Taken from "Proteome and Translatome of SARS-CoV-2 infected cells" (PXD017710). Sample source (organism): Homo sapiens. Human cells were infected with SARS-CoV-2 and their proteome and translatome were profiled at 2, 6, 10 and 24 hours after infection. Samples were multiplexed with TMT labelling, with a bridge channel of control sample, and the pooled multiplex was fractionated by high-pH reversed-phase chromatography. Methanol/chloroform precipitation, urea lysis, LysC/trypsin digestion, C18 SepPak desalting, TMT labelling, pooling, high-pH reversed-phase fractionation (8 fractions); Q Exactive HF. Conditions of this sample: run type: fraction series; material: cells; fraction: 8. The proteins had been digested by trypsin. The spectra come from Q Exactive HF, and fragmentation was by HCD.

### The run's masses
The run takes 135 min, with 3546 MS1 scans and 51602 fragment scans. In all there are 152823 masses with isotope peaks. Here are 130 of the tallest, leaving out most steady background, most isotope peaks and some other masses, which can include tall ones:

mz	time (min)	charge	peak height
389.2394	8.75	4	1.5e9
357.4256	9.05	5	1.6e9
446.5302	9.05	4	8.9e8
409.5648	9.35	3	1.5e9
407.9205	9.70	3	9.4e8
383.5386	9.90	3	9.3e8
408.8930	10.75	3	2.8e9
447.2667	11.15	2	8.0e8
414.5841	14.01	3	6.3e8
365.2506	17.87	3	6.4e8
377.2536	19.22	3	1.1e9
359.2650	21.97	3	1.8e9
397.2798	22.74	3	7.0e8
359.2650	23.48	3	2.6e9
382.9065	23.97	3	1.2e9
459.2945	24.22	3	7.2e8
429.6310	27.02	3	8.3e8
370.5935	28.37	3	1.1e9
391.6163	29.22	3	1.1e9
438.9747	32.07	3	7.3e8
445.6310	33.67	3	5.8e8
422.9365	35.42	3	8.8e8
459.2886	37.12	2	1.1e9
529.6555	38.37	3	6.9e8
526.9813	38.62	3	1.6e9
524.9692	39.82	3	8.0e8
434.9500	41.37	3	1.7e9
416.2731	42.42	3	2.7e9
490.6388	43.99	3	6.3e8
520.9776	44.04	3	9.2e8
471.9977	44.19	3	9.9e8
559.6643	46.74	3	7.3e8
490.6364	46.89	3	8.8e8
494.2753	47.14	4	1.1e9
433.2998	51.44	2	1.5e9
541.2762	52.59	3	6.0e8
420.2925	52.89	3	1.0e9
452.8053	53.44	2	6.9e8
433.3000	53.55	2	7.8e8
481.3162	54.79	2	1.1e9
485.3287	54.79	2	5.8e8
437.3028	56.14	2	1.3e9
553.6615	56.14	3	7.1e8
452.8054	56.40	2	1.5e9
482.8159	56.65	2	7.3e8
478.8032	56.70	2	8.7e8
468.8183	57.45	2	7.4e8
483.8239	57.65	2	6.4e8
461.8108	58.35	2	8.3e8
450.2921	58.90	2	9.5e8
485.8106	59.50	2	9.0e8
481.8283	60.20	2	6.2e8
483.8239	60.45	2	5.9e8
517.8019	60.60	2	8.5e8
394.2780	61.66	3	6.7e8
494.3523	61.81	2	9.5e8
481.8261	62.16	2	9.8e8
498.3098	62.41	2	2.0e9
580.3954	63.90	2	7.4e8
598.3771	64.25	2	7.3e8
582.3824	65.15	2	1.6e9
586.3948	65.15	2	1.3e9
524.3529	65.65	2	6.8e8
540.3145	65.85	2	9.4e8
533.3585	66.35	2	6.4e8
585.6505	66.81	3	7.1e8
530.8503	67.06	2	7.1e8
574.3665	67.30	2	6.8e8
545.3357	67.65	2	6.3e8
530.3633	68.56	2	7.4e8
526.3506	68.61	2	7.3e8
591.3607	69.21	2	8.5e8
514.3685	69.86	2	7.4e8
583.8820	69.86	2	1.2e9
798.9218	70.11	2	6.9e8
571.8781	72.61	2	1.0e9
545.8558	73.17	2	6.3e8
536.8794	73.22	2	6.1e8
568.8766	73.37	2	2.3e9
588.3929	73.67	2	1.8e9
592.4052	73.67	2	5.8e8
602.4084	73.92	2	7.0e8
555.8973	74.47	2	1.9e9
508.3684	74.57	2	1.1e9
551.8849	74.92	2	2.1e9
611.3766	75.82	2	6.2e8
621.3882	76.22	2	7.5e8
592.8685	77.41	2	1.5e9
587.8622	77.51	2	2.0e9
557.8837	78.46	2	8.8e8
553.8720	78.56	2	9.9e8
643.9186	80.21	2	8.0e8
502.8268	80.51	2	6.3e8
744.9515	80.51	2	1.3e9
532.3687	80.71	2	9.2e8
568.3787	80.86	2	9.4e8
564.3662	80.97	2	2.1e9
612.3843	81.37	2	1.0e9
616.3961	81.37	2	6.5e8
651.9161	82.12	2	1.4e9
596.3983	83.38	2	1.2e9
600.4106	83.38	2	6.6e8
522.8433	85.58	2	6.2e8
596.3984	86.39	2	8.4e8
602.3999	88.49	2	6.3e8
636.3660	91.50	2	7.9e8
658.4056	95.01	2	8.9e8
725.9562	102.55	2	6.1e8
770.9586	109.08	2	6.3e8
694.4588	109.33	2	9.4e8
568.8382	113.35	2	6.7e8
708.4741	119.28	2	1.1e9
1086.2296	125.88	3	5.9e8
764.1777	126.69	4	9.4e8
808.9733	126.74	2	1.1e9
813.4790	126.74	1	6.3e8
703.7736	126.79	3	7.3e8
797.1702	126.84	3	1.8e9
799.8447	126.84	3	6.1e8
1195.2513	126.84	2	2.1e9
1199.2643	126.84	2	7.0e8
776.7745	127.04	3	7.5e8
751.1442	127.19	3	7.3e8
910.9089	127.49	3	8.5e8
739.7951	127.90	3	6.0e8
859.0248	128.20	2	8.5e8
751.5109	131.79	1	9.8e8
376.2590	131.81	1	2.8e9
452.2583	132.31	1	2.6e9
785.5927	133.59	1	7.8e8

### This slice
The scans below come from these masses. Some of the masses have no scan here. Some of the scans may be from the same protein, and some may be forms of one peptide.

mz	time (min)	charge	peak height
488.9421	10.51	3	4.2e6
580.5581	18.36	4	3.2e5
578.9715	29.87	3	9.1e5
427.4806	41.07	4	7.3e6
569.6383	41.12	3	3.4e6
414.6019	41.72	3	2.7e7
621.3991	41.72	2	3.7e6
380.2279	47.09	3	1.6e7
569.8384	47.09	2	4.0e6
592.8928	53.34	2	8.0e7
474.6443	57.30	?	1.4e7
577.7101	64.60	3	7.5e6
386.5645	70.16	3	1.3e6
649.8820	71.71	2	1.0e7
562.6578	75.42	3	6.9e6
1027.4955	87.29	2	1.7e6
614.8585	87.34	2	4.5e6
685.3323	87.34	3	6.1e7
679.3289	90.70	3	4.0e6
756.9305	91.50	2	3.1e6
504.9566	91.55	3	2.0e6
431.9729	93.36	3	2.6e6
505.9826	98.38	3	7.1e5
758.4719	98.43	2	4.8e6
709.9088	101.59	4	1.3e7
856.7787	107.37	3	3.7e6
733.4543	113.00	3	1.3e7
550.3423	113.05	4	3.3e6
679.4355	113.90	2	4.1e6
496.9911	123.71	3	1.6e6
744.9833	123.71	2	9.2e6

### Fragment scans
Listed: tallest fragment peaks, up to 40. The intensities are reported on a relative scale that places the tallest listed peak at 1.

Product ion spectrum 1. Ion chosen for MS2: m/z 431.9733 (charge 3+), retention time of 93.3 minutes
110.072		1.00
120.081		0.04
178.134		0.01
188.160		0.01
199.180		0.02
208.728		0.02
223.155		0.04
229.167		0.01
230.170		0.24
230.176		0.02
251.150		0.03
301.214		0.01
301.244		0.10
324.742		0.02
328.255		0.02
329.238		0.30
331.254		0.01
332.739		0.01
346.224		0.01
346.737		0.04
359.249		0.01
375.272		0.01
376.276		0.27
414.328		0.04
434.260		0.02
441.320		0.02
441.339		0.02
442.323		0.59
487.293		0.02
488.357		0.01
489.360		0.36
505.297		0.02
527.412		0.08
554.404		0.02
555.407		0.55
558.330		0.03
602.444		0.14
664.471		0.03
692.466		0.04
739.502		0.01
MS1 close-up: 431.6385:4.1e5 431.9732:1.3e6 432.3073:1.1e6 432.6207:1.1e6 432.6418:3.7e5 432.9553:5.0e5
Candidate peptides:
1) (+229.16)-VLLHLLK(+229.16) [moderate, 80%]
2) (+229.16)-VILHLLK(+229.16) [very weak, 15%]
The I/L forms fit the peaks equally well.
From: Metal transporter CNNM3 (CNNM3, Q8NE01) (or a close relative)
Peaks accounted for, taking the likeliest candidate: [(110.072, "imm H"), (442.323, "b2"), (555.407, "b3"), (489.360, "y2"), (329.238, "b1"), (376.276, "y1"), (230.170, "tag ion"), (602.444, "y3"), (301.244, "a1"), (527.412, "a3"), (223.155, "internal LH-CO"), (346.737, "b4 2+"), (414.328, "a2"), (692.466, "b4"), (251.150, "internal LH"), (664.471, "a4"), (739.502, "y4"), (359.249, "y1-NH3")]

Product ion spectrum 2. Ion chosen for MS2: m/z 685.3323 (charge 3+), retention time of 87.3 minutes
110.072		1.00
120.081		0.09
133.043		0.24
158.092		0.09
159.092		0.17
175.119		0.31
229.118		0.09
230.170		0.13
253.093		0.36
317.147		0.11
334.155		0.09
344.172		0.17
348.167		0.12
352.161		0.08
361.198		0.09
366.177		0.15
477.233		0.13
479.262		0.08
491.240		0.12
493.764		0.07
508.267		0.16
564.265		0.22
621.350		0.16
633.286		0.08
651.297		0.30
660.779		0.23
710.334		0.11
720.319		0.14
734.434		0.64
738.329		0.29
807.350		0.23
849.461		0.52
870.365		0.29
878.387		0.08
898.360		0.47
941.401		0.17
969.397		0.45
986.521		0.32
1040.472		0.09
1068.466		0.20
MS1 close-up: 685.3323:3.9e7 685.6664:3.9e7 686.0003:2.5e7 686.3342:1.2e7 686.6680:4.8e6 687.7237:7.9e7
Candidate peptides:
1) (+229.16)-SC(+57.02)SSSC(+57.02)AVHDLIFWR [very strong, 99%]
From: Isoform 3 of Reticulon-3 (RTN3, O95197-3) (or a close relative)
Peaks accounted for: [(110.072, "imm H"), (734.434, "y5"), (849.461, "y6"), (898.360, "b6"), (969.397, "b7"), (253.093, "internal HD"), (986.521, "y7"), (175.119, "y1"), (651.297, "b4"), (870.365, "a6"), (738.329, "b5"), (133.043, "imm C(cam)"), (660.779, "b10 2+"), (564.265, "b3"), (1068.466, "b8"), (941.401, "a7"), (159.092, "imm W"), (344.172, "y2-NH3"), (621.350, "y4"), (508.267, "y3"), (366.177, "internal HDL"), (720.319, "b5-H2O"), (477.233, "b2"), (230.170, "tag ion"), (491.240, "y3-NH3"), (710.334, "a5"), (158.092, "y1-NH3"), (361.198, "y2"), (229.118, "internal DL"), (334.155, "internal FW"), (120.081, "imm F"), (1040.472, "a8"), (633.286, "b4-H2O"), (352.161, "internal VHD"), (479.262, "internal HDLI"), (493.764, "y7 2+")]

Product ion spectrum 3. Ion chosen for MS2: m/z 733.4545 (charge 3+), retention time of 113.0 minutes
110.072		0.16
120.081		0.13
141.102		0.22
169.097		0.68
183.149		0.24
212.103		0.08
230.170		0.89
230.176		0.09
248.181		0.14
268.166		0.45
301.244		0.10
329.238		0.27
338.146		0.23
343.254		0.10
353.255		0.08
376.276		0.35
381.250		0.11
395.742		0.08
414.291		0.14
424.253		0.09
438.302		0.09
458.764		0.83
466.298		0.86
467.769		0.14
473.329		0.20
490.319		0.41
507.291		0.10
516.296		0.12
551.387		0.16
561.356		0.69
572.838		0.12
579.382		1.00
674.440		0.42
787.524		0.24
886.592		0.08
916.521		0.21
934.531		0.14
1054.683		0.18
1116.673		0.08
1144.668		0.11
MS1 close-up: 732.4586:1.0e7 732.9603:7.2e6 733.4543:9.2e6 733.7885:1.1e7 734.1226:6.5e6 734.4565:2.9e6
Candidate peptides:
1) (+229.16)-VHLPNGSPIPAVLLANK(+229.16) [very strong, 99%]
From: Ras-related protein Rab-32 (RAB32, Q13637)
Peaks accounted for: [(579.382, "b3"), (230.170, "tag ion"), (466.298, "b2"), (458.764, "b7-H2O 2+"), (561.356, "y3"), (169.097, "internal PA"), (268.166, "internal PAV"), (674.440, "y4"), (490.319, "y2"), (376.276, "y1"), (329.238, "b1"), (787.524, "y5"), (141.102, "internal PA-CO"), (916.521, "b7-H2O"), (1054.683, "y8"), (551.387, "a3"), (110.072, "imm H"), (467.769, "b7 2+"), (934.531, "b7"), (572.838, "b9 2+"), (516.296, "b8 2+"), (381.250, "internal IPAV"), (1144.668, "b9"), (507.291, "b8-H2O 2+"), (301.244, "a1"), (424.253, "b6 2+"), (438.302, "a2"), (212.103, "internal PN"), (886.592, "y6"), (395.742, "b5 2+"), (1116.673, "a9")]

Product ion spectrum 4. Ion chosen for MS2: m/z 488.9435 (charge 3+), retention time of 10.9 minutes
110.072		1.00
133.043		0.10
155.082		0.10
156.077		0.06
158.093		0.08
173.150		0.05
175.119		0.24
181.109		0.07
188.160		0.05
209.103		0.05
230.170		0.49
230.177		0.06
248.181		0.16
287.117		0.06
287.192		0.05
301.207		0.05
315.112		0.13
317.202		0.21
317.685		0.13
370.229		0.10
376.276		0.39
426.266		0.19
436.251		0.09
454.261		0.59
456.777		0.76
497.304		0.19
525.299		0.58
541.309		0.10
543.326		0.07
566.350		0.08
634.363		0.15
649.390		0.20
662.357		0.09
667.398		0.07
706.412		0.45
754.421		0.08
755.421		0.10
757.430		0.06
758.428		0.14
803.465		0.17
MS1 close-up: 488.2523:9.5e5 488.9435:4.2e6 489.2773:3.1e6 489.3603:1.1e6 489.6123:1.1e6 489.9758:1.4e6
Candidate peptides:
1) (+229.16)-SHAHPGC(+57.02)LK(+229.16) [very strong, 99%]
From: PHD finger protein 3 (PHF3, Q92576)
Peaks accounted for: [(110.072, "imm H"), (454.261, "b2"), (525.299, "b3"), (230.170, "tag ion"), (706.412, "y4"), (376.276, "y1"), (317.202, "b1"), (649.390, "y3"), (497.304, "a3"), (426.266, "a2"), (803.465, "y5"), (634.363, "a4"), (315.112, "internal PGC(+57.02)"), (155.082, "internal PG"), (133.043, "imm C(cam)"), (662.357, "b4"), (436.251, "b2-H2O"), (181.109, "internal HA-CO"), (209.103, "internal HA")]

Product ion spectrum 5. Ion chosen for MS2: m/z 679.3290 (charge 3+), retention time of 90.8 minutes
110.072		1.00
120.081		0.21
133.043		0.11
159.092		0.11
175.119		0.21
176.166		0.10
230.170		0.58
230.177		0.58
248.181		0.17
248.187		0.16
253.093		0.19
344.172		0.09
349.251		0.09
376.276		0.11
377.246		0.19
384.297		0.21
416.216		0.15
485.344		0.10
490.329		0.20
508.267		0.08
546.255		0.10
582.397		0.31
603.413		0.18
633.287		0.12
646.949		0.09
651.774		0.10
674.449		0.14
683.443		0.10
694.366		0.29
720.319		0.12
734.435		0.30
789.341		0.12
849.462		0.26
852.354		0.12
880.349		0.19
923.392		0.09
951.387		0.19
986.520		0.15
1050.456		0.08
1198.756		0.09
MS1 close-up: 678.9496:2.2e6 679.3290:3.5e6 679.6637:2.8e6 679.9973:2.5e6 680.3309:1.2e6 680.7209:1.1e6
Candidate peptides:
1) (+229.16)-S(-18.01)C(+57.02)SSSC(+57.02)AVHDLIFWR [weak, 40%]
2) (+229.16)-SC(+57.02)S(-18.01)SSC(+57.02)AVHDLIFWR [very weak, 35%]
3) (+229.16)-SC(+57.02)SS(-18.01)SC(+57.02)AVHDLIFWR [very weak, 10%]
4) (+229.16)-SC(+57.02)SSS(-18.01)C(+57.02)AVHDLIFWR [very weak, 10%]
The doubt is over which residue is modified.
From: Isoform 3 of Reticulon-3 (RTN3, O95197-3) (or a close relative)
Peaks accounted for, taking the likeliest candidate: [(110.072, "imm H"), (230.170, "tag ion"), (734.435, "y5"), (849.462, "y6"), (120.081, "imm F"), (175.119, "y1"), (951.387, "b7"), (880.349, "b6"), (253.093, "internal HD"), (986.520, "y7"), (852.354, "a6"), (633.287, "b4"), (720.319, "b5"), (133.043, "imm C(cam)"), (159.092, "imm W"), (546.255, "b3"), (651.774, "b10 2+"), (923.392, "a7"), (344.172, "y2-NH3"), (508.267, "y3"), (1050.456, "b8")]

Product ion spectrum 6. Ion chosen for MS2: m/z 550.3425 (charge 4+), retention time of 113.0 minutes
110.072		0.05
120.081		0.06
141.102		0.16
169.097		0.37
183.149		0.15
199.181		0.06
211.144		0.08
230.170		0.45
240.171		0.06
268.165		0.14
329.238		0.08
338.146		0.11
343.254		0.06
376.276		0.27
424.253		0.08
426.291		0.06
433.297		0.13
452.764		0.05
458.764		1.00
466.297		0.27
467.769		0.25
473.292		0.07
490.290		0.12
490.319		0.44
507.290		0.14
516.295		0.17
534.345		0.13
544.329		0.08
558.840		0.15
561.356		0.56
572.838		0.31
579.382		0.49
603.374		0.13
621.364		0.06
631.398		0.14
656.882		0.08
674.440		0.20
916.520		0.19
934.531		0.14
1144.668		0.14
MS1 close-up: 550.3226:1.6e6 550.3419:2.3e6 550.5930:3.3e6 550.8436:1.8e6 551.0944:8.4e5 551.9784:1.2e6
Same neutral mass as scan 3, at another charge and at about the same time. The peaks in common include that scan's b7 2+, b8 2+, b9, b9 2+, y1, y2, y3 and y4.
Candidate peptides:
1) (+229.16)-VHLPNGSPIPAVLLANK(+229.16) [very strong, 99%]
From: Ras-related protein Rab-32 (RAB32, Q13637)
Peaks accounted for: [(458.764, "b7-H2O 2+"), (561.356, "y3"), (579.382, "b3"), (230.170, "tag ion"), (490.319, "y2"), (169.097, "internal PA"), (572.838, "b9 2+"), (466.297, "b2"), (376.276, "y1"), (467.769, "b7 2+"), (674.440, "y4"), (916.520, "b7-H2O"), (516.295, "b8 2+"), (141.102, "internal PA-CO"), (183.149, "internal LP-CO"), (934.531, "b7"), (1144.668, "b9"), (507.290, "b8-H2O 2+"), (268.165, "internal PAV"), (329.238, "b1"), (211.144, "internal LP"), (424.253, "b6 2+"), (544.329, "y3-NH3"), (656.882, "b11 2+"), (473.292, "y2-NH3"), (621.364, "b10 2+"), (110.072, "imm H")]

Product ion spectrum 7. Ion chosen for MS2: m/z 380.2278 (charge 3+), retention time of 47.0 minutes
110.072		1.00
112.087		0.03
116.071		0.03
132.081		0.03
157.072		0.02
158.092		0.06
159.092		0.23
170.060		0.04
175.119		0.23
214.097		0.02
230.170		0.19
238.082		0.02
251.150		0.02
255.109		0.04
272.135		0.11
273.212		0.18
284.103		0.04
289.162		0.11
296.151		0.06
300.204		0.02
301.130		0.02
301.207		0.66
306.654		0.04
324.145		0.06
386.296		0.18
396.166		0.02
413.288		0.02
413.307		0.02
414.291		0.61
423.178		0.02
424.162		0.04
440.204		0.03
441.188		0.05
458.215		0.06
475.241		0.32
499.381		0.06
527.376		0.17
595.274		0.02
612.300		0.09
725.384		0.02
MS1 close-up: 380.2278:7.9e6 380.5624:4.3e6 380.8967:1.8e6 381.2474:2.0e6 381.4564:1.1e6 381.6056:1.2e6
Candidate peptides:
1) (+229.16)-ALLHWNR [very strong, 99%]
From: Protein sel-1 homolog 1 (SEL1L, Q9UBV2)
Peaks accounted for: [(110.072, "imm H"), (301.207, "b1"), (414.291, "b2"), (475.241, "y3"), (175.119, "y1"), (159.092, "imm W"), (230.170, "tag ion"), (386.296, "a2"), (273.212, "a1"), (527.376, "b3"), (289.162, "y2"), (272.135, "y2-NH3"), (612.300, "y4"), (499.381, "a3"), (324.145, "internal HW"), (158.092, "y1-NH3"), (458.215, "y3-NH3"), (296.151, "internal HW-CO"), (306.654, "y4 2+"), (112.087, "imm R-NH3"), (725.384, "y5"), (301.130, "internal WN"), (595.274, "y4-NH3"), (251.150, "internal LH")]

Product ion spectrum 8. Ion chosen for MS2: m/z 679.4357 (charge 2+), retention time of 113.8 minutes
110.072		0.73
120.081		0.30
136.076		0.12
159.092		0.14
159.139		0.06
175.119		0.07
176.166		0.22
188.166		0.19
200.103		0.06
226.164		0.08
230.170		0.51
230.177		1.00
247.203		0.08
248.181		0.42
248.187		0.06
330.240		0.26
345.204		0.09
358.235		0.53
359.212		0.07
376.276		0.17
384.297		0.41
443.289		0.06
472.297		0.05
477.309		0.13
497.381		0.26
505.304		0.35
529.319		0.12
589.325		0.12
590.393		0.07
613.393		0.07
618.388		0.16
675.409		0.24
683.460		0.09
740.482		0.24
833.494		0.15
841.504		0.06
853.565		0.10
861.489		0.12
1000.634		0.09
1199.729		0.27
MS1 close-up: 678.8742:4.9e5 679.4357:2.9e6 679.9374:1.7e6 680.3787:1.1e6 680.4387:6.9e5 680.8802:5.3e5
Candidate peptides: not identified

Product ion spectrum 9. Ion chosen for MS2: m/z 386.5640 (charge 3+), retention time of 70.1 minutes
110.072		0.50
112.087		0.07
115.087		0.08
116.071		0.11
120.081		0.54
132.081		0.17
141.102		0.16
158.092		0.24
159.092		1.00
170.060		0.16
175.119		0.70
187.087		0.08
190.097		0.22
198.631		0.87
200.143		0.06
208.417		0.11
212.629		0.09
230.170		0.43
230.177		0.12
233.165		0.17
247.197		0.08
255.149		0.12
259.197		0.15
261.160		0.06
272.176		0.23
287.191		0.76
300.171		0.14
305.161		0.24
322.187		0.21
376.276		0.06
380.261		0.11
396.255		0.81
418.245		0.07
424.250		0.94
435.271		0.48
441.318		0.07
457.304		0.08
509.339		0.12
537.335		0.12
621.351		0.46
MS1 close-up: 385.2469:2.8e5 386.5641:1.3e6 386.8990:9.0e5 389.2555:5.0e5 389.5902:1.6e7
Candidate peptides:
1) (+229.16)-GHLWLFR [very strong, 99%]
From: von Hippel-Lindau disease tumor suppressor (VHL, P40337)
Peaks accounted for: [(159.092, "imm W"), (424.250, "b2"), (396.255, "a2"), (287.191, "b1"), (175.119, "y1"), (120.081, "imm F"), (110.072, "imm H"), (435.271, "y3"), (621.351, "y4"), (230.170, "tag ion"), (158.092, "y1-NH3"), (305.161, "y2-NH3"), (272.176, "internal LW-CO"), (322.187, "y2"), (233.165, "internal LF-CO"), (259.197, "a1"), (300.171, "internal LW"), (537.335, "b3"), (509.339, "a3"), (212.629, "b2 2+"), (418.245, "y3-NH3"), (112.087, "imm R-NH3"), (261.160, "internal LF")]

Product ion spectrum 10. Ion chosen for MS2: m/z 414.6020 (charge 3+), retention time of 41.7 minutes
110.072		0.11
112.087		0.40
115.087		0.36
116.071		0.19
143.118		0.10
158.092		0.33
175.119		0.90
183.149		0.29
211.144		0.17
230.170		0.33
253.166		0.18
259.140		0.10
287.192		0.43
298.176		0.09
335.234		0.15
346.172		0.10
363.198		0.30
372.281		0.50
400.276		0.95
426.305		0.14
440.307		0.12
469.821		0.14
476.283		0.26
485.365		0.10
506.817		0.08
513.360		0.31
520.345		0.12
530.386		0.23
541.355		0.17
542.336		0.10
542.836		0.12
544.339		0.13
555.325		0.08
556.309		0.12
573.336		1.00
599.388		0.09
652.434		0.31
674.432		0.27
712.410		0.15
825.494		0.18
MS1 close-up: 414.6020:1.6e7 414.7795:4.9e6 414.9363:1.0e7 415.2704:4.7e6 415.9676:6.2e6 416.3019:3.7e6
Candidate peptides:
1) (+229.16)-GILRPLSTR [very strong, 99%]
From: Nucleolar complex protein 2 homolog (NOC2L, Q9Y3T9)
Peaks accounted for: [(573.336, "y5"), (400.276, "b2"), (175.119, "y1"), (372.281, "a2"), (287.192, "b1"), (112.087, "imm R-NH3"), (230.170, "tag ion"), (158.092, "y1-NH3"), (513.360, "b3"), (652.434, "b4-NH3"), (363.198, "y3"), (183.149, "internal PL-CO"), (476.283, "y4"), (825.494, "y7-NH3"), (211.144, "internal PL"), (335.234, "b4 2+"), (712.410, "y6-NH3"), (440.307, "b6 2+"), (556.309, "y5-NH3"), (259.140, "y2-NH3"), (346.172, "y3-NH3"), (485.365, "a3"), (298.176, "internal PLS"), (555.325, "y5-H2O")]

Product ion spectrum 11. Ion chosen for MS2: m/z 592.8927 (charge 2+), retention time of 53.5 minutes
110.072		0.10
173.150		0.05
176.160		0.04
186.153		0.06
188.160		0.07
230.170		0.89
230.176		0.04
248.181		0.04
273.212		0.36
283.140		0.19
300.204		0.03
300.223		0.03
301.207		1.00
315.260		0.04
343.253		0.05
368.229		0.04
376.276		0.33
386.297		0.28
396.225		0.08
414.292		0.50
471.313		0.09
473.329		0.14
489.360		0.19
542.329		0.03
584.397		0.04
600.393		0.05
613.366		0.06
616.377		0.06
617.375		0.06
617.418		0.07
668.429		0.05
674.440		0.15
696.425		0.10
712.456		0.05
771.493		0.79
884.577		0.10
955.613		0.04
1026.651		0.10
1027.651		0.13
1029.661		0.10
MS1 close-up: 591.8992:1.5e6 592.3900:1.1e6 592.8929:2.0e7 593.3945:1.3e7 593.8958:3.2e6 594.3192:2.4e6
Candidate peptides:
1) (+229.16)-ALPGQLK(+229.16) [strong, 90%]
Peaks accounted for: [(301.207, "b1"), (230.170, "tag ion"), (771.493, "y5"), (414.292, "b2"), (273.212, "a1"), (376.276, "y1"), (386.297, "a2"), (283.140, "internal PGQ"), (489.360, "y2"), (674.440, "y4"), (884.577, "y6"), (696.425, "b5"), (396.225, "internal LPGQ"), (617.418, "y3"), (600.393, "y3-NH3"), (668.429, "a5")]

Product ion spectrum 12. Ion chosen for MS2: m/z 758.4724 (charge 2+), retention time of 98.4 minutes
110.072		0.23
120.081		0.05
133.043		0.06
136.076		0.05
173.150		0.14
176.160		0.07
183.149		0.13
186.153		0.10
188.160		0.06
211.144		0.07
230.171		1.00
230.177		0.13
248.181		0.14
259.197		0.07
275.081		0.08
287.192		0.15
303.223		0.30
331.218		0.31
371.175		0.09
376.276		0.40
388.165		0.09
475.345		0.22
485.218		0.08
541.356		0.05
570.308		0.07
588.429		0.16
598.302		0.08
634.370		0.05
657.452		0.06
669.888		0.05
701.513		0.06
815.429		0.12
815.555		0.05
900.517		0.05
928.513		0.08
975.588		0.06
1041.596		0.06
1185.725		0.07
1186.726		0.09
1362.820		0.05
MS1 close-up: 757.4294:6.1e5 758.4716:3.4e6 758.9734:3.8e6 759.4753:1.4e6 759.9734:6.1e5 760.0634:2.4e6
Candidate peptides:
1) (+229.16)-TPLC(+57.02)NLLVK(+229.16) [very strong, 99%]
From: Protein C-mannosyl-transferase DPY19L1 (DPY19L1, Q2PZI1)
Peaks accounted for: [(230.171, "tag ion"), (376.276, "y1"), (331.218, "b1"), (303.223, "a1"), (475.345, "y2"), (588.429, "y3"), (815.429, "b5"), (388.165, "internal LC(+57.02)N"), (1186.726, "y8 iso1"), (371.175, "internal PLC(+57.02)"), (485.218, "internal PLC(+57.02)N"), (598.302, "internal PLC(+57.02)NL"), (928.513, "b6"), (1185.725, "y8"), (701.513, "y4"), (1041.596, "b7"), (133.043, "imm C(cam)"), (975.588, "y6"), (815.555, "y5"), (900.517, "a6"), (541.356, "b3")]

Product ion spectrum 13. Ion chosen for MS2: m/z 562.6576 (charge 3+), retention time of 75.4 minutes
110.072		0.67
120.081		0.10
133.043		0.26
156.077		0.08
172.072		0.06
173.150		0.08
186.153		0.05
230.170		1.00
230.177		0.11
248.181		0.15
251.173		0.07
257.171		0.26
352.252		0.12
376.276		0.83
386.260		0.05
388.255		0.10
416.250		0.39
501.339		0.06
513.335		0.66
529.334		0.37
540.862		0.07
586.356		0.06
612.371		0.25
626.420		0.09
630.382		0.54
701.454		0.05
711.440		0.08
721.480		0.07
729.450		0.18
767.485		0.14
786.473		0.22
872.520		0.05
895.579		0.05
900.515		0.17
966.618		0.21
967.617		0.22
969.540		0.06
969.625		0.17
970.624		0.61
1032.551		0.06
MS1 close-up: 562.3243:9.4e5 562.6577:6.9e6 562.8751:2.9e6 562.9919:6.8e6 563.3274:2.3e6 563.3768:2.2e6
Candidate peptides:
1) (+229.16)-WITVGNC(+57.02)LHK(+229.16) [very strong, 99%]
From: Transmembrane protein 11, mitochondrial (TMEM11, P17152)
Peaks accounted for: [(230.170, "tag ion"), (376.276, "y1"), (110.072, "imm H"), (513.335, "y2"), (630.382, "b3"), (416.250, "b1"), (529.334, "b2"), (257.171, "y2 2+"), (133.043, "imm C(cam)"), (612.371, "b3-H2O"), (786.473, "b5"), (729.450, "b4"), (900.515, "b6"), (388.255, "a1"), (626.420, "y3"), (711.440, "b4-H2O"), (172.072, "internal GN"), (501.339, "a2"), (872.520, "a6"), (701.454, "a4")]

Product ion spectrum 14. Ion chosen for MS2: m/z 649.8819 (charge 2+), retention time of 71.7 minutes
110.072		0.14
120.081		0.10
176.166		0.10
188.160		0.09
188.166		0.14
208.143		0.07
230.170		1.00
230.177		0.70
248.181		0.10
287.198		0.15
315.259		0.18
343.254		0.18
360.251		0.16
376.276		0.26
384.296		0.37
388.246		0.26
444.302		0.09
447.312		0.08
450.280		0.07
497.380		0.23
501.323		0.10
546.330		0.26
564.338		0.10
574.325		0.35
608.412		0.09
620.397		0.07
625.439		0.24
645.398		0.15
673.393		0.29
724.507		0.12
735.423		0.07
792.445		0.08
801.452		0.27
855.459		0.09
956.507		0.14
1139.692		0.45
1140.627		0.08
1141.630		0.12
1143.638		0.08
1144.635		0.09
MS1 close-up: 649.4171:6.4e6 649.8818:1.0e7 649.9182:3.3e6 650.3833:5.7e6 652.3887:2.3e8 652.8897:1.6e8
Candidate peptides:
1) (+229.16)-LTGFSGMK(+229.16) [very strong, 99%]
From: Selenide, water dikinase 2 (SEPHS2, Q99611)
Peaks accounted for: [(230.170, "tag ion"), (376.276, "y1"), (546.330, "y3-H2O"), (315.259, "a1"), (343.254, "b1"), (956.507, "y7"), (120.081, "imm F"), (501.323, "b3"), (564.338, "y3"), (855.459, "y6"), (444.302, "b2"), (792.445, "b6"), (735.423, "b5")]

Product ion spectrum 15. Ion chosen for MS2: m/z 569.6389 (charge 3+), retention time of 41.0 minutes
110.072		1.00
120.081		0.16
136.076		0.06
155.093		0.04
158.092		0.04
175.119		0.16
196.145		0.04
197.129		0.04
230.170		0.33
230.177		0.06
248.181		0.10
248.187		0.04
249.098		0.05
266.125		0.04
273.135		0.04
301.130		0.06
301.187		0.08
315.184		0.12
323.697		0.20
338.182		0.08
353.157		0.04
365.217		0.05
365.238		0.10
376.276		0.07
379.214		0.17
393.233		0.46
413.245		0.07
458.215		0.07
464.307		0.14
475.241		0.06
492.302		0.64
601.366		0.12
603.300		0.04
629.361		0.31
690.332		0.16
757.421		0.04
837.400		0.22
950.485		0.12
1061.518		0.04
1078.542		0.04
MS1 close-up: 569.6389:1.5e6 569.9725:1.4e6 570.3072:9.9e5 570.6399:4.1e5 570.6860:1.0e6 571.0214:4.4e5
Candidate peptides:
1) (+229.16)-YVHQLFSQHYR [very strong, 99%]
From: Ras-related protein Rab-32 (RAB32, Q13637)
Peaks accounted for: [(110.072, "imm H"), (492.302, "b2"), (393.233, "b1"), (230.170, "tag ion"), (629.361, "b3"), (837.400, "y6"), (379.214, "b4 2+"), (175.119, "y1"), (690.332, "y5"), (120.081, "imm F"), (464.307, "a2"), (950.485, "y7"), (601.366, "a3"), (315.184, "b3 2+"), (365.238, "a1"), (338.182, "y2"), (458.215, "y3-NH3"), (475.241, "y3"), (301.130, "internal HY"), (136.076, "imm Y"), (353.157, "internal SQH"), (603.300, "y4"), (266.125, "internal HQ"), (158.092, "y1-NH3"), (273.135, "internal HY-CO"), (1078.542, "y8"), (757.421, "b4"), (1061.518, "y8-NH3")]

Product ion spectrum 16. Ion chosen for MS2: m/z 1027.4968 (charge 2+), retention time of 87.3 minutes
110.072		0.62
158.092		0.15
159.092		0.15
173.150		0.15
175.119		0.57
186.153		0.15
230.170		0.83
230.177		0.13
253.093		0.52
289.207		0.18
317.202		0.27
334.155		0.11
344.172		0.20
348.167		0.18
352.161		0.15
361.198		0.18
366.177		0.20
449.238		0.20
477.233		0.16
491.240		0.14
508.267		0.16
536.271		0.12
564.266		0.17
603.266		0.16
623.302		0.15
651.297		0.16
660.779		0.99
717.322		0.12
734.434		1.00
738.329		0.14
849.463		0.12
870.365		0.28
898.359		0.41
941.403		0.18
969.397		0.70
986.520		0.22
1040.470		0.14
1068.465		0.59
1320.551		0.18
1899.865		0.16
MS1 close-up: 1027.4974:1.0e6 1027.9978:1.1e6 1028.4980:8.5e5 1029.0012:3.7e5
Same neutral mass as scan 2, at another charge and at about the same time. Recurring here: that scan's b8, b10 2+, y1, y2, y3, y5, y6 and y7.
Candidate peptides:
1) (+229.16)-SC(+57.02)SSSC(+57.02)AVHDLIFWR [very strong, 99%]
From: Isoform 3 of Reticulon-3 (RTN3, O95197-3) (or a close relative)
Peaks accounted for: [(734.434, "y5"), (660.779, "b10 2+"), (230.170, "tag ion"), (969.397, "b7"), (110.072, "imm H"), (1068.465, "b8"), (175.119, "y1"), (253.093, "internal HD"), (898.359, "b6"), (870.365, "a6"), (317.202, "b1"), (986.520, "y7"), (449.238, "a2"), (366.177, "internal HDL"), (344.172, "y2-NH3"), (1320.551, "b10"), (361.198, "y2"), (289.207, "a1"), (941.403, "a7"), (564.266, "b3"), (508.267, "y3"), (477.233, "b2"), (651.297, "b4"), (603.266, "b9 2+"), (158.092, "y1-NH3"), (159.092, "imm W"), (352.161, "internal VHD"), (623.302, "a4"), (738.329, "b5"), (491.240, "y3-NH3"), (1040.470, "a8"), (536.271, "a3"), (717.322, "b11 2+"), (849.463, "y6"), (334.155, "internal FW")]

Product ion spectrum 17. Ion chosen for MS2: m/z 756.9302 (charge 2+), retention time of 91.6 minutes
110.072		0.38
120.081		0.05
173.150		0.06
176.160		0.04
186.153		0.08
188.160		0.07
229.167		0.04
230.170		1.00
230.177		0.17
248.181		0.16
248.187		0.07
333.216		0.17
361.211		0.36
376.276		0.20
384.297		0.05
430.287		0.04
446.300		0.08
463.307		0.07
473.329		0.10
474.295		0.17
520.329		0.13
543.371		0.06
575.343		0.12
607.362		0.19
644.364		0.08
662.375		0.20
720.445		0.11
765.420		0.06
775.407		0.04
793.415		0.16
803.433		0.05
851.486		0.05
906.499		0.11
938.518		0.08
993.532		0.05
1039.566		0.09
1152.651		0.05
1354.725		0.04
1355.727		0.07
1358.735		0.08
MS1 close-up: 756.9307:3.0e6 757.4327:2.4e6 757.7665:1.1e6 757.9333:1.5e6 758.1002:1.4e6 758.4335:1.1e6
Candidate peptides:
1) (+229.16)-MLTSMLSGSK(+229.16) [very strong, 99%]
From: Pseudouridylate synthase TRUB1 (TRUB1, Q8WWH5)
Peaks accounted for: [(230.170, "tag ion"), (361.211, "b1"), (662.375, "b4"), (376.276, "y1"), (607.362, "y4"), (474.295, "b2"), (333.216, "a1"), (793.415, "b5"), (520.329, "y3"), (575.343, "b3"), (720.445, "y5"), (906.499, "b6"), (1039.566, "y8"), (938.518, "y7"), (644.364, "b4-H2O"), (446.300, "a2"), (463.307, "y2"), (765.420, "a5"), (1152.651, "y9"), (851.486, "y6"), (993.532, "b7"), (775.407, "b5-H2O")]

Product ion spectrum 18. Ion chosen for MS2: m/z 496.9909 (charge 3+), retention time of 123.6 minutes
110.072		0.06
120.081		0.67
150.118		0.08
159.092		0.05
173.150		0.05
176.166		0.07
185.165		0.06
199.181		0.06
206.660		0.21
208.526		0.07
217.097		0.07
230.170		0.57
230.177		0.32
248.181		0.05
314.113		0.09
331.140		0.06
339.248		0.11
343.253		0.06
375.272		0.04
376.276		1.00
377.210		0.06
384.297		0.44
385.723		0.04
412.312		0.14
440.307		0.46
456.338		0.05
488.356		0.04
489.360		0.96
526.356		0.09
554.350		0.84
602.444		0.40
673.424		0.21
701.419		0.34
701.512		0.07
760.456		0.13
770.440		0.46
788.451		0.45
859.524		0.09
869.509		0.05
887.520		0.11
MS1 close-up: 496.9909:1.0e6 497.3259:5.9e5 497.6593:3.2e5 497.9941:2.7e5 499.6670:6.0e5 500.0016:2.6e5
Candidate peptides:
1) (+229.16)-PINFSVILK(+229.16) [very strong, 99%]
From: Nucleolar complex protein 2 homolog (NOC2L, Q9Y3T9)
Peaks accounted for: [(376.276, "y1"), (489.360, "y2"), (554.350, "b3"), (120.081, "imm F"), (230.170, "tag ion"), (770.440, "b5-H2O"), (440.307, "b2"), (788.451, "b5"), (602.444, "y3"), (701.419, "b4"), (673.424, "a4"), (412.312, "a2"), (760.456, "a5"), (887.520, "b6"), (526.356, "a3"), (859.524, "a6"), (701.512, "y4"), (869.509, "b6-H2O")]

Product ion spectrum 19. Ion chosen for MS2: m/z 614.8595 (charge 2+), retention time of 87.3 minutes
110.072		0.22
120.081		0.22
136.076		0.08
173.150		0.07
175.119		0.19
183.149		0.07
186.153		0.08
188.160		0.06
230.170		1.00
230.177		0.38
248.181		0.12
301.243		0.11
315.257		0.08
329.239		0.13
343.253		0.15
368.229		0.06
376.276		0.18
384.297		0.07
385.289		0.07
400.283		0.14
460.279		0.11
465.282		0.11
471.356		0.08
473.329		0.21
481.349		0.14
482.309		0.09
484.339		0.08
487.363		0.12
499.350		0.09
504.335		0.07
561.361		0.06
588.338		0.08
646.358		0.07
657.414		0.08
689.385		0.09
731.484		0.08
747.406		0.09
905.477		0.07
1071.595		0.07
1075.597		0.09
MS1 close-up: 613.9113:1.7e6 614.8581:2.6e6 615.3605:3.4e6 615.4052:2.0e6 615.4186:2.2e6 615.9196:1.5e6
Candidate peptides:
1) (+229.16)-VMWTPPLR [moderate, 80%]
From: Protein C-mannosyl-transferase DPY19L1 (DPY19L1, Q2PZI1) (or a close relative), if the peptide is right
Peaks accounted for: [(230.170, "tag ion"), (175.119, "y1"), (329.239, "b1"), (460.279, "b2"), (301.243, "a1"), (465.282, "y4-NH3"), (747.406, "b4"), (482.309, "y4"), (646.358, "b3"), (368.229, "y3-NH3")]

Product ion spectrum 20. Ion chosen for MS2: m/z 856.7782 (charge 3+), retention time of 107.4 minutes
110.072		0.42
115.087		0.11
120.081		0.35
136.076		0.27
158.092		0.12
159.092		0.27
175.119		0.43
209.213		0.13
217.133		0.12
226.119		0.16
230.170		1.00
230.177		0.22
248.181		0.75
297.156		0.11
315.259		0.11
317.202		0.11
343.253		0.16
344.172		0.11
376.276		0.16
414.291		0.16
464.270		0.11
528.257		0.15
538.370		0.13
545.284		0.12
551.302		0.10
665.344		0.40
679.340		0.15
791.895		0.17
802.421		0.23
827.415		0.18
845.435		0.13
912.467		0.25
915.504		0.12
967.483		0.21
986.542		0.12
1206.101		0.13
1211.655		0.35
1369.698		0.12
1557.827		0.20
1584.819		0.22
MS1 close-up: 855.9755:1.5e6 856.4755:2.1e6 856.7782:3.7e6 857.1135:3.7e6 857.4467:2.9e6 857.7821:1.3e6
Candidate peptides:
1) (+229.16)-SFSNYRPFEPQALGLSPSWR [very strong, 99%]
From: Selenide, water dikinase 2 (SEPHS2, Q99611)
Peaks accounted for: [(230.170, "tag ion"), (175.119, "y1"), (665.344, "b4"), (1211.655, "y11"), (120.081, "imm F"), (136.076, "imm Y"), (159.092, "imm W"), (912.467, "b14 2+"), (802.421, "y7"), (1584.819, "y14"), (967.483, "b6-NH3"), (827.415, "b12 2+"), (791.895, "b11 2+"), (226.119, "internal PQ"), (679.340, "b9 2+"), (528.257, "y4-NH3"), (915.504, "y8"), (158.092, "y1-NH3"), (986.542, "y9"), (545.284, "y4"), (317.202, "b1"), (297.156, "internal PQA"), (344.172, "y2-NH3"), (464.270, "b2"), (551.302, "b3")]

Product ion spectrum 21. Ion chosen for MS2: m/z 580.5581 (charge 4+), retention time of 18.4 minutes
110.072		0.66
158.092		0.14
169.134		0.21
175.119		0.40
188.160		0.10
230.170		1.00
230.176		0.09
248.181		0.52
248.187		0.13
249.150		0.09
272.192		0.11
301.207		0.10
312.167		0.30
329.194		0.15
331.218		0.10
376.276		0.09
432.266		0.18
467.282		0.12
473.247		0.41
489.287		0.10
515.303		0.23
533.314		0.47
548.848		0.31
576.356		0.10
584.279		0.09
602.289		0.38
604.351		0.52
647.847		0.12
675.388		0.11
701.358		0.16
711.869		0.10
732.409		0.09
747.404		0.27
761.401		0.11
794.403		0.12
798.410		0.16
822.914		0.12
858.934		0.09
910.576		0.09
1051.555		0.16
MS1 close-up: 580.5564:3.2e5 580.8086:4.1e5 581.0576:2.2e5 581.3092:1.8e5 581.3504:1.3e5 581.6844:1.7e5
Candidate peptides:
1) (+229.16)-TTTAAGS(-18.01)SHSRPGVPVEGSPGR [weak, 40%]
2) (+229.16)-TTTAAGSS(-18.01)HSRPGVPVEGSPGR [weak, 40%]
The doubt is over which residue is modified.
From: Metal transporter CNNM3 (CNNM3, Q8NE01)
Peaks accounted for, taking the likeliest candidate: [(230.170, "tag ion"), (110.072, "imm H"), (604.351, "b4"), (533.314, "b3"), (473.247, "y5"), (175.119, "y1"), (602.289, "y6"), (312.167, "y3-NH3"), (515.303, "b3-H2O"), (432.266, "b2"), (798.410, "y8"), (701.358, "y7"), (1051.555, "y11"), (329.194, "y3"), (158.092, "y1-NH3"), (647.847, "y13 2+"), (794.403, "y16 2+"), (822.914, "y17 2+"), (761.401, "b14 2+"), (675.388, "b5"), (711.869, "b13 2+"), (331.218, "b1"), (576.356, "a4"), (584.279, "y6-H2O"), (732.409, "b6")]

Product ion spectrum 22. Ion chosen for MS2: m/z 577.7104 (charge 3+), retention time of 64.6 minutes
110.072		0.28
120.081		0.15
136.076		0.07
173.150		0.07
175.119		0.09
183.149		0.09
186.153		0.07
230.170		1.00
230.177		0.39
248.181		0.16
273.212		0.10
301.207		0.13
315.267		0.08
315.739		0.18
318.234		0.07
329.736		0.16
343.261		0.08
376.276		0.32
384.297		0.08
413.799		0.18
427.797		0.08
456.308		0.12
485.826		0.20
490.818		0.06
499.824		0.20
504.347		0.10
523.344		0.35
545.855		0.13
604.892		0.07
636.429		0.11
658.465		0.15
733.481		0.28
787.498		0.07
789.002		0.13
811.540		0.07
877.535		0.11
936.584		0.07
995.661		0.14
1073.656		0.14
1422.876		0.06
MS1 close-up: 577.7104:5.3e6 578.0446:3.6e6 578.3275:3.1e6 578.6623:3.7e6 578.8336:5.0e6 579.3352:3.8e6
Candidate peptides:
1) (+229.16)-AK(+229.16)PVGSPLFK(+229.16) [very strong, 99%]
From: PHD finger protein 3 (PHF3, Q92576)
Peaks accounted for: [(230.170, "tag ion"), (523.344, "y2"), (376.276, "y1"), (733.481, "y4"), (499.824, "b6 2+"), (329.736, "b2 2+"), (120.081, "imm F"), (658.465, "b2"), (1073.656, "y8"), (301.207, "b1"), (456.308, "b5 2+"), (877.535, "y6"), (636.429, "y3"), (273.212, "a1"), (427.797, "b4 2+"), (604.892, "b8 2+"), (490.818, "b6-H2O 2+")]

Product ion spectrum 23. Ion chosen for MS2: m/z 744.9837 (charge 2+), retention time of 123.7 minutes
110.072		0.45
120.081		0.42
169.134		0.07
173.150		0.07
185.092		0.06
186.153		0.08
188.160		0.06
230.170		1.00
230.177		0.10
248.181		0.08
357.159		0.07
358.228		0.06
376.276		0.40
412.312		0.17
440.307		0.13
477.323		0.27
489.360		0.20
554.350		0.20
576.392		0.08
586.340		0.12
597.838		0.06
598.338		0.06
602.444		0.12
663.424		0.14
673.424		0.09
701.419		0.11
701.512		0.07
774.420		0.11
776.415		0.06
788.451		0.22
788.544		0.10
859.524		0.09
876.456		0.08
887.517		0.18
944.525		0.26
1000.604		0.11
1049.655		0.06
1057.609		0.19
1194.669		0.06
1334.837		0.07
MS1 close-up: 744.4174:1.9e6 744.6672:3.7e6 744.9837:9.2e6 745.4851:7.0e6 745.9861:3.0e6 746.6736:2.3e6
Same neutral mass as scan 18, in a different charge state and at about the same time. The peaks in common include that scan's b3, b4, b5, b6, y1, y2, y3 and y4.
Candidate peptides:
1) (+229.16)-PINFSVILK(+229.16) [very strong, 99%]
From: Nucleolar complex protein 2 homolog (NOC2L, Q9Y3T9)
Peaks accounted for: [(230.170, "tag ion"), (120.081, "imm F"), (376.276, "y1"), (788.451, "b5"), (489.360, "y2"), (554.350, "b3"), (887.517, "b6"), (412.312, "a2"), (440.307, "b2"), (602.444, "y3"), (1000.604, "b7"), (701.419, "b4"), (788.544, "y5"), (859.524, "a6"), (673.424, "a4"), (701.512, "y4"), (1049.655, "y7")]

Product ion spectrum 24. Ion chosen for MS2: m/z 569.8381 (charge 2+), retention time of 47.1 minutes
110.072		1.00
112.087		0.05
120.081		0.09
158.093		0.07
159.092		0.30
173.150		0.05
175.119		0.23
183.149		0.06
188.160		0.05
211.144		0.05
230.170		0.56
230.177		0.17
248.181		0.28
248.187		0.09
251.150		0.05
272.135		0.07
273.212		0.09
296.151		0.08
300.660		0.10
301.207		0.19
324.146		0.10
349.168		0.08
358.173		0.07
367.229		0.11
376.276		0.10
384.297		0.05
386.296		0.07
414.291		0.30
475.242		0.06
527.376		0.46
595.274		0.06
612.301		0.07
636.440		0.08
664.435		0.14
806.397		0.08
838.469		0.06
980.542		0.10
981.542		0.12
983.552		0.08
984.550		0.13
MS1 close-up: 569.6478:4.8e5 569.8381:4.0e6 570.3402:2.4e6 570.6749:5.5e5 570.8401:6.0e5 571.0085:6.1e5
The same neutral mass as scan 7, at another charge and at about the same time. Shared peaks include scan 7's b1, b2, b3, y1, y3 and y4.
Candidate peptides:
1) (+229.16)-ALLHWNR [very strong, 98%]
From: Protein sel-1 homolog 1 (SEL1L, Q9UBV2)
Peaks accounted for: [(110.072, "imm H"), (230.170, "tag ion"), (527.376, "b3"), (159.092, "imm W"), (414.291, "b2"), (175.119, "y1"), (301.207, "b1"), (664.435, "b4"), (324.146, "internal HW"), (273.212, "a1"), (636.440, "a4"), (296.151, "internal HW-CO"), (158.093, "y1-NH3"), (612.301, "y4"), (272.135, "y2-NH3"), (386.296, "a2"), (595.274, "y4-NH3"), (475.242, "y3"), (838.469, "y6"), (251.150, "internal LH"), (112.087, "imm R-NH3")]

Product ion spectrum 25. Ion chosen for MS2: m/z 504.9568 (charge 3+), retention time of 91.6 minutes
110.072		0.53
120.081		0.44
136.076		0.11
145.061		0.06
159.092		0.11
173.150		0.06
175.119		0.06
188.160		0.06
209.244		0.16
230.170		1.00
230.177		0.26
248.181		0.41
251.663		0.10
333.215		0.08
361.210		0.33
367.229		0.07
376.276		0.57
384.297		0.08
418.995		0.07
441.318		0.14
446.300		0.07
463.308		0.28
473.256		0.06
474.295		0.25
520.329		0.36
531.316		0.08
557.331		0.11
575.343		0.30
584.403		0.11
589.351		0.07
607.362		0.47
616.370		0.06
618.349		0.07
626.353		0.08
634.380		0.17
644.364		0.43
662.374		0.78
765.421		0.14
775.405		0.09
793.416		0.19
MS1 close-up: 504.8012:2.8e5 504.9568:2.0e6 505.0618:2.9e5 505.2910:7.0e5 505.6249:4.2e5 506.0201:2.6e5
Same neutral mass as scan 17, in a different charge state and at about the same time. Recurring here: that scan's b2, b3, b4, b5, y1, y2, y3 and y4.
Candidate peptides:
1) (+229.16)-MLTSMLSGSK(+229.16) [very strong, 99%]
From: Pseudouridylate synthase TRUB1 (TRUB1, Q8WWH5)
Peaks accounted for: [(230.170, "tag ion"), (662.374, "b4"), (376.276, "y1"), (607.362, "y4"), (644.364, "b4-H2O"), (520.329, "y3"), (361.210, "b1"), (575.343, "b3"), (463.308, "y2"), (474.295, "b2"), (793.416, "b5"), (634.380, "a4"), (765.421, "a5"), (557.331, "b3-H2O"), (251.663, "y3-H2O 2+"), (775.405, "b5-H2O"), (333.215, "a1"), (589.351, "y4-H2O"), (446.300, "a2"), (145.061, "internal SG")]

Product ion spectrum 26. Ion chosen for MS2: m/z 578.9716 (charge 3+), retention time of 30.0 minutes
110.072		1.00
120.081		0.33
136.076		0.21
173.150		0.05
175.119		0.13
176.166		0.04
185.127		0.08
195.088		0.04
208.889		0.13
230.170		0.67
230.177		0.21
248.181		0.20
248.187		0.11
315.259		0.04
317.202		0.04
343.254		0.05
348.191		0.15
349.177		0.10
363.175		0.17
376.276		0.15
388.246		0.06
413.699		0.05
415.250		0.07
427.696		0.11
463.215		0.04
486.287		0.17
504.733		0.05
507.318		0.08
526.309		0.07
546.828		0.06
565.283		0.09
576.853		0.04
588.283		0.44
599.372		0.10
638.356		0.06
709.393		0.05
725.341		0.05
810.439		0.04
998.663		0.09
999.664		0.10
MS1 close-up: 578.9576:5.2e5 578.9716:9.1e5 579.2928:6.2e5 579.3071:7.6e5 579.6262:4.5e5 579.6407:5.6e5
Candidate peptides:
1) (+229.16)-NAALYTGSSDHTIR [moderate, 70%]
From: Zinc finger protein 106 (ZNF106, Q9H2Y7), if the peptide is right
Peaks accounted for: [(110.072, "imm H"), (230.170, "tag ion"), (136.076, "imm Y"), (486.287, "b3"), (348.191, "internal ALY"), (175.119, "y1"), (599.372, "b4"), (415.250, "b2"), (526.309, "y4")]

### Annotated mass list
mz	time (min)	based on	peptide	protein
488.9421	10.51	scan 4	(+229.16)-SHAHPGC(+57.02)LK(+229.16)	PHF3
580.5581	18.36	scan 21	(+229.16)-TTTAAGS(-18.01)SHSRPGVPVEGSPGR (site uncertain)	CNNM3
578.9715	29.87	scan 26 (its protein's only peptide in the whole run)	(+229.16)-NAALYTGSSDHTIR (uncertain)	ZNF106, if the peptide is right (rests on one peptide)
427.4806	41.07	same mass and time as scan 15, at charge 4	(+229.16)-YVHQLFSQHYR	RAB32
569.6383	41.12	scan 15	(+229.16)-YVHQLFSQHYR	RAB32
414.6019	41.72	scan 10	(+229.16)-GILRPLSTR	NOC2L
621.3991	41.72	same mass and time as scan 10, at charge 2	(+229.16)-GILRPLSTR	NOC2L
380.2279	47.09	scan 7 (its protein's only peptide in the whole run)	(+229.16)-ALLHWNR	SEL1L (rests on one peptide)
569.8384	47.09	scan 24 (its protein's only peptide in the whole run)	(+229.16)-ALLHWNR	SEL1L (rests on one peptide)
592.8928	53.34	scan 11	(+229.16)-ALPGQLK(+229.16)	-
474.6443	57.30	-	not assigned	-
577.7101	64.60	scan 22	(+229.16)-AK(+229.16)PVGSPLFK(+229.16)	PHF3
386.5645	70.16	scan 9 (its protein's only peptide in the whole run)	(+229.16)-GHLWLFR	VHL (rests on one peptide)
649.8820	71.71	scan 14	(+229.16)-LTGFSGMK(+229.16)	SEPHS2
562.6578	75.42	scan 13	(+229.16)-WITVGNC(+57.02)LHK(+229.16)	TMEM11
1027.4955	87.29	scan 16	(+229.16)-SC(+57.02)SSSC(+57.02)AVHDLIFWR	RTN3 (or a close relative)
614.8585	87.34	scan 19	(+229.16)-VMWTPPLR (uncertain)	DPY19L1 (or a close relative), if the peptide is right
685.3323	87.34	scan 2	(+229.16)-SC(+57.02)SSSC(+57.02)AVHDLIFWR	RTN3 (or a close relative)
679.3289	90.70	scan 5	(+229.16)-S(-18.01)C(+57.02)SSSC(+57.02)AVHDLIFWR (site uncertain)	RTN3 (or a close relative)
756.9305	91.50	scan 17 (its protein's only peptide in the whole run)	(+229.16)-MLTSMLSGSK(+229.16)	TRUB1 (rests on one peptide)
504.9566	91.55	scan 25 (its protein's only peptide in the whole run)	(+229.16)-MLTSMLSGSK(+229.16)	TRUB1 (rests on one peptide)
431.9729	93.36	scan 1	(+229.16)-VLLHLLK(+229.16) (I or L uncertain)	CNNM3 (or a close relative)
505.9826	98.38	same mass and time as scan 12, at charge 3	(+229.16)-TPLC(+57.02)NLLVK(+229.16)	DPY19L1
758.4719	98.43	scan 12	(+229.16)-TPLC(+57.02)NLLVK(+229.16)	DPY19L1
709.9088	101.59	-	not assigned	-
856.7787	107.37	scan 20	(+229.16)-SFSNYRPFEPQALGLSPSWR	SEPHS2
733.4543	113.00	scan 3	(+229.16)-VHLPNGSPIPAVLLANK(+229.16)	RAB32
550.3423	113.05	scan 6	(+229.16)-VHLPNGSPIPAVLLANK(+229.16)	RAB32
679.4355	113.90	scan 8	not assigned	-
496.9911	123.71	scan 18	(+229.16)-PINFSVILK(+229.16)	NOC2L
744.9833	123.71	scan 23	(+229.16)-PINFSVILK(+229.16)	NOC2L

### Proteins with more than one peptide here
- Scans 1 and 21: 2 peptides of Metal transporter CNNM3 (CNNM3, Q8NE01). These scans cover residues 520-526 and 682-703 of its 707 residues. 1 of the peptides could also come from a close relative.
- Scans 3, 6 and 15: 2 peptides of Ras-related protein Rab-32 (RAB32, Q13637). These scans cover residues 45-55 and 128-144 of its 225 residues.
- Scans 4 and 22: 2 peptides of PHD finger protein 3 (PHF3, Q92576). These scans cover residues 278-287 and 600-608 of its 2039 residues.
- Scans 10, 18 and 23: 2 peptides of Nucleolar complex protein 2 homolog (NOC2L, Q9Y3T9). These scans cover residues 499-507 and 685-693 of its 749 residues.
- Scans 14 and 20: 2 peptides of Selenide, water dikinase 2 (SEPHS2, Q99611). These scans cover residues 31-58 of its 448 residues.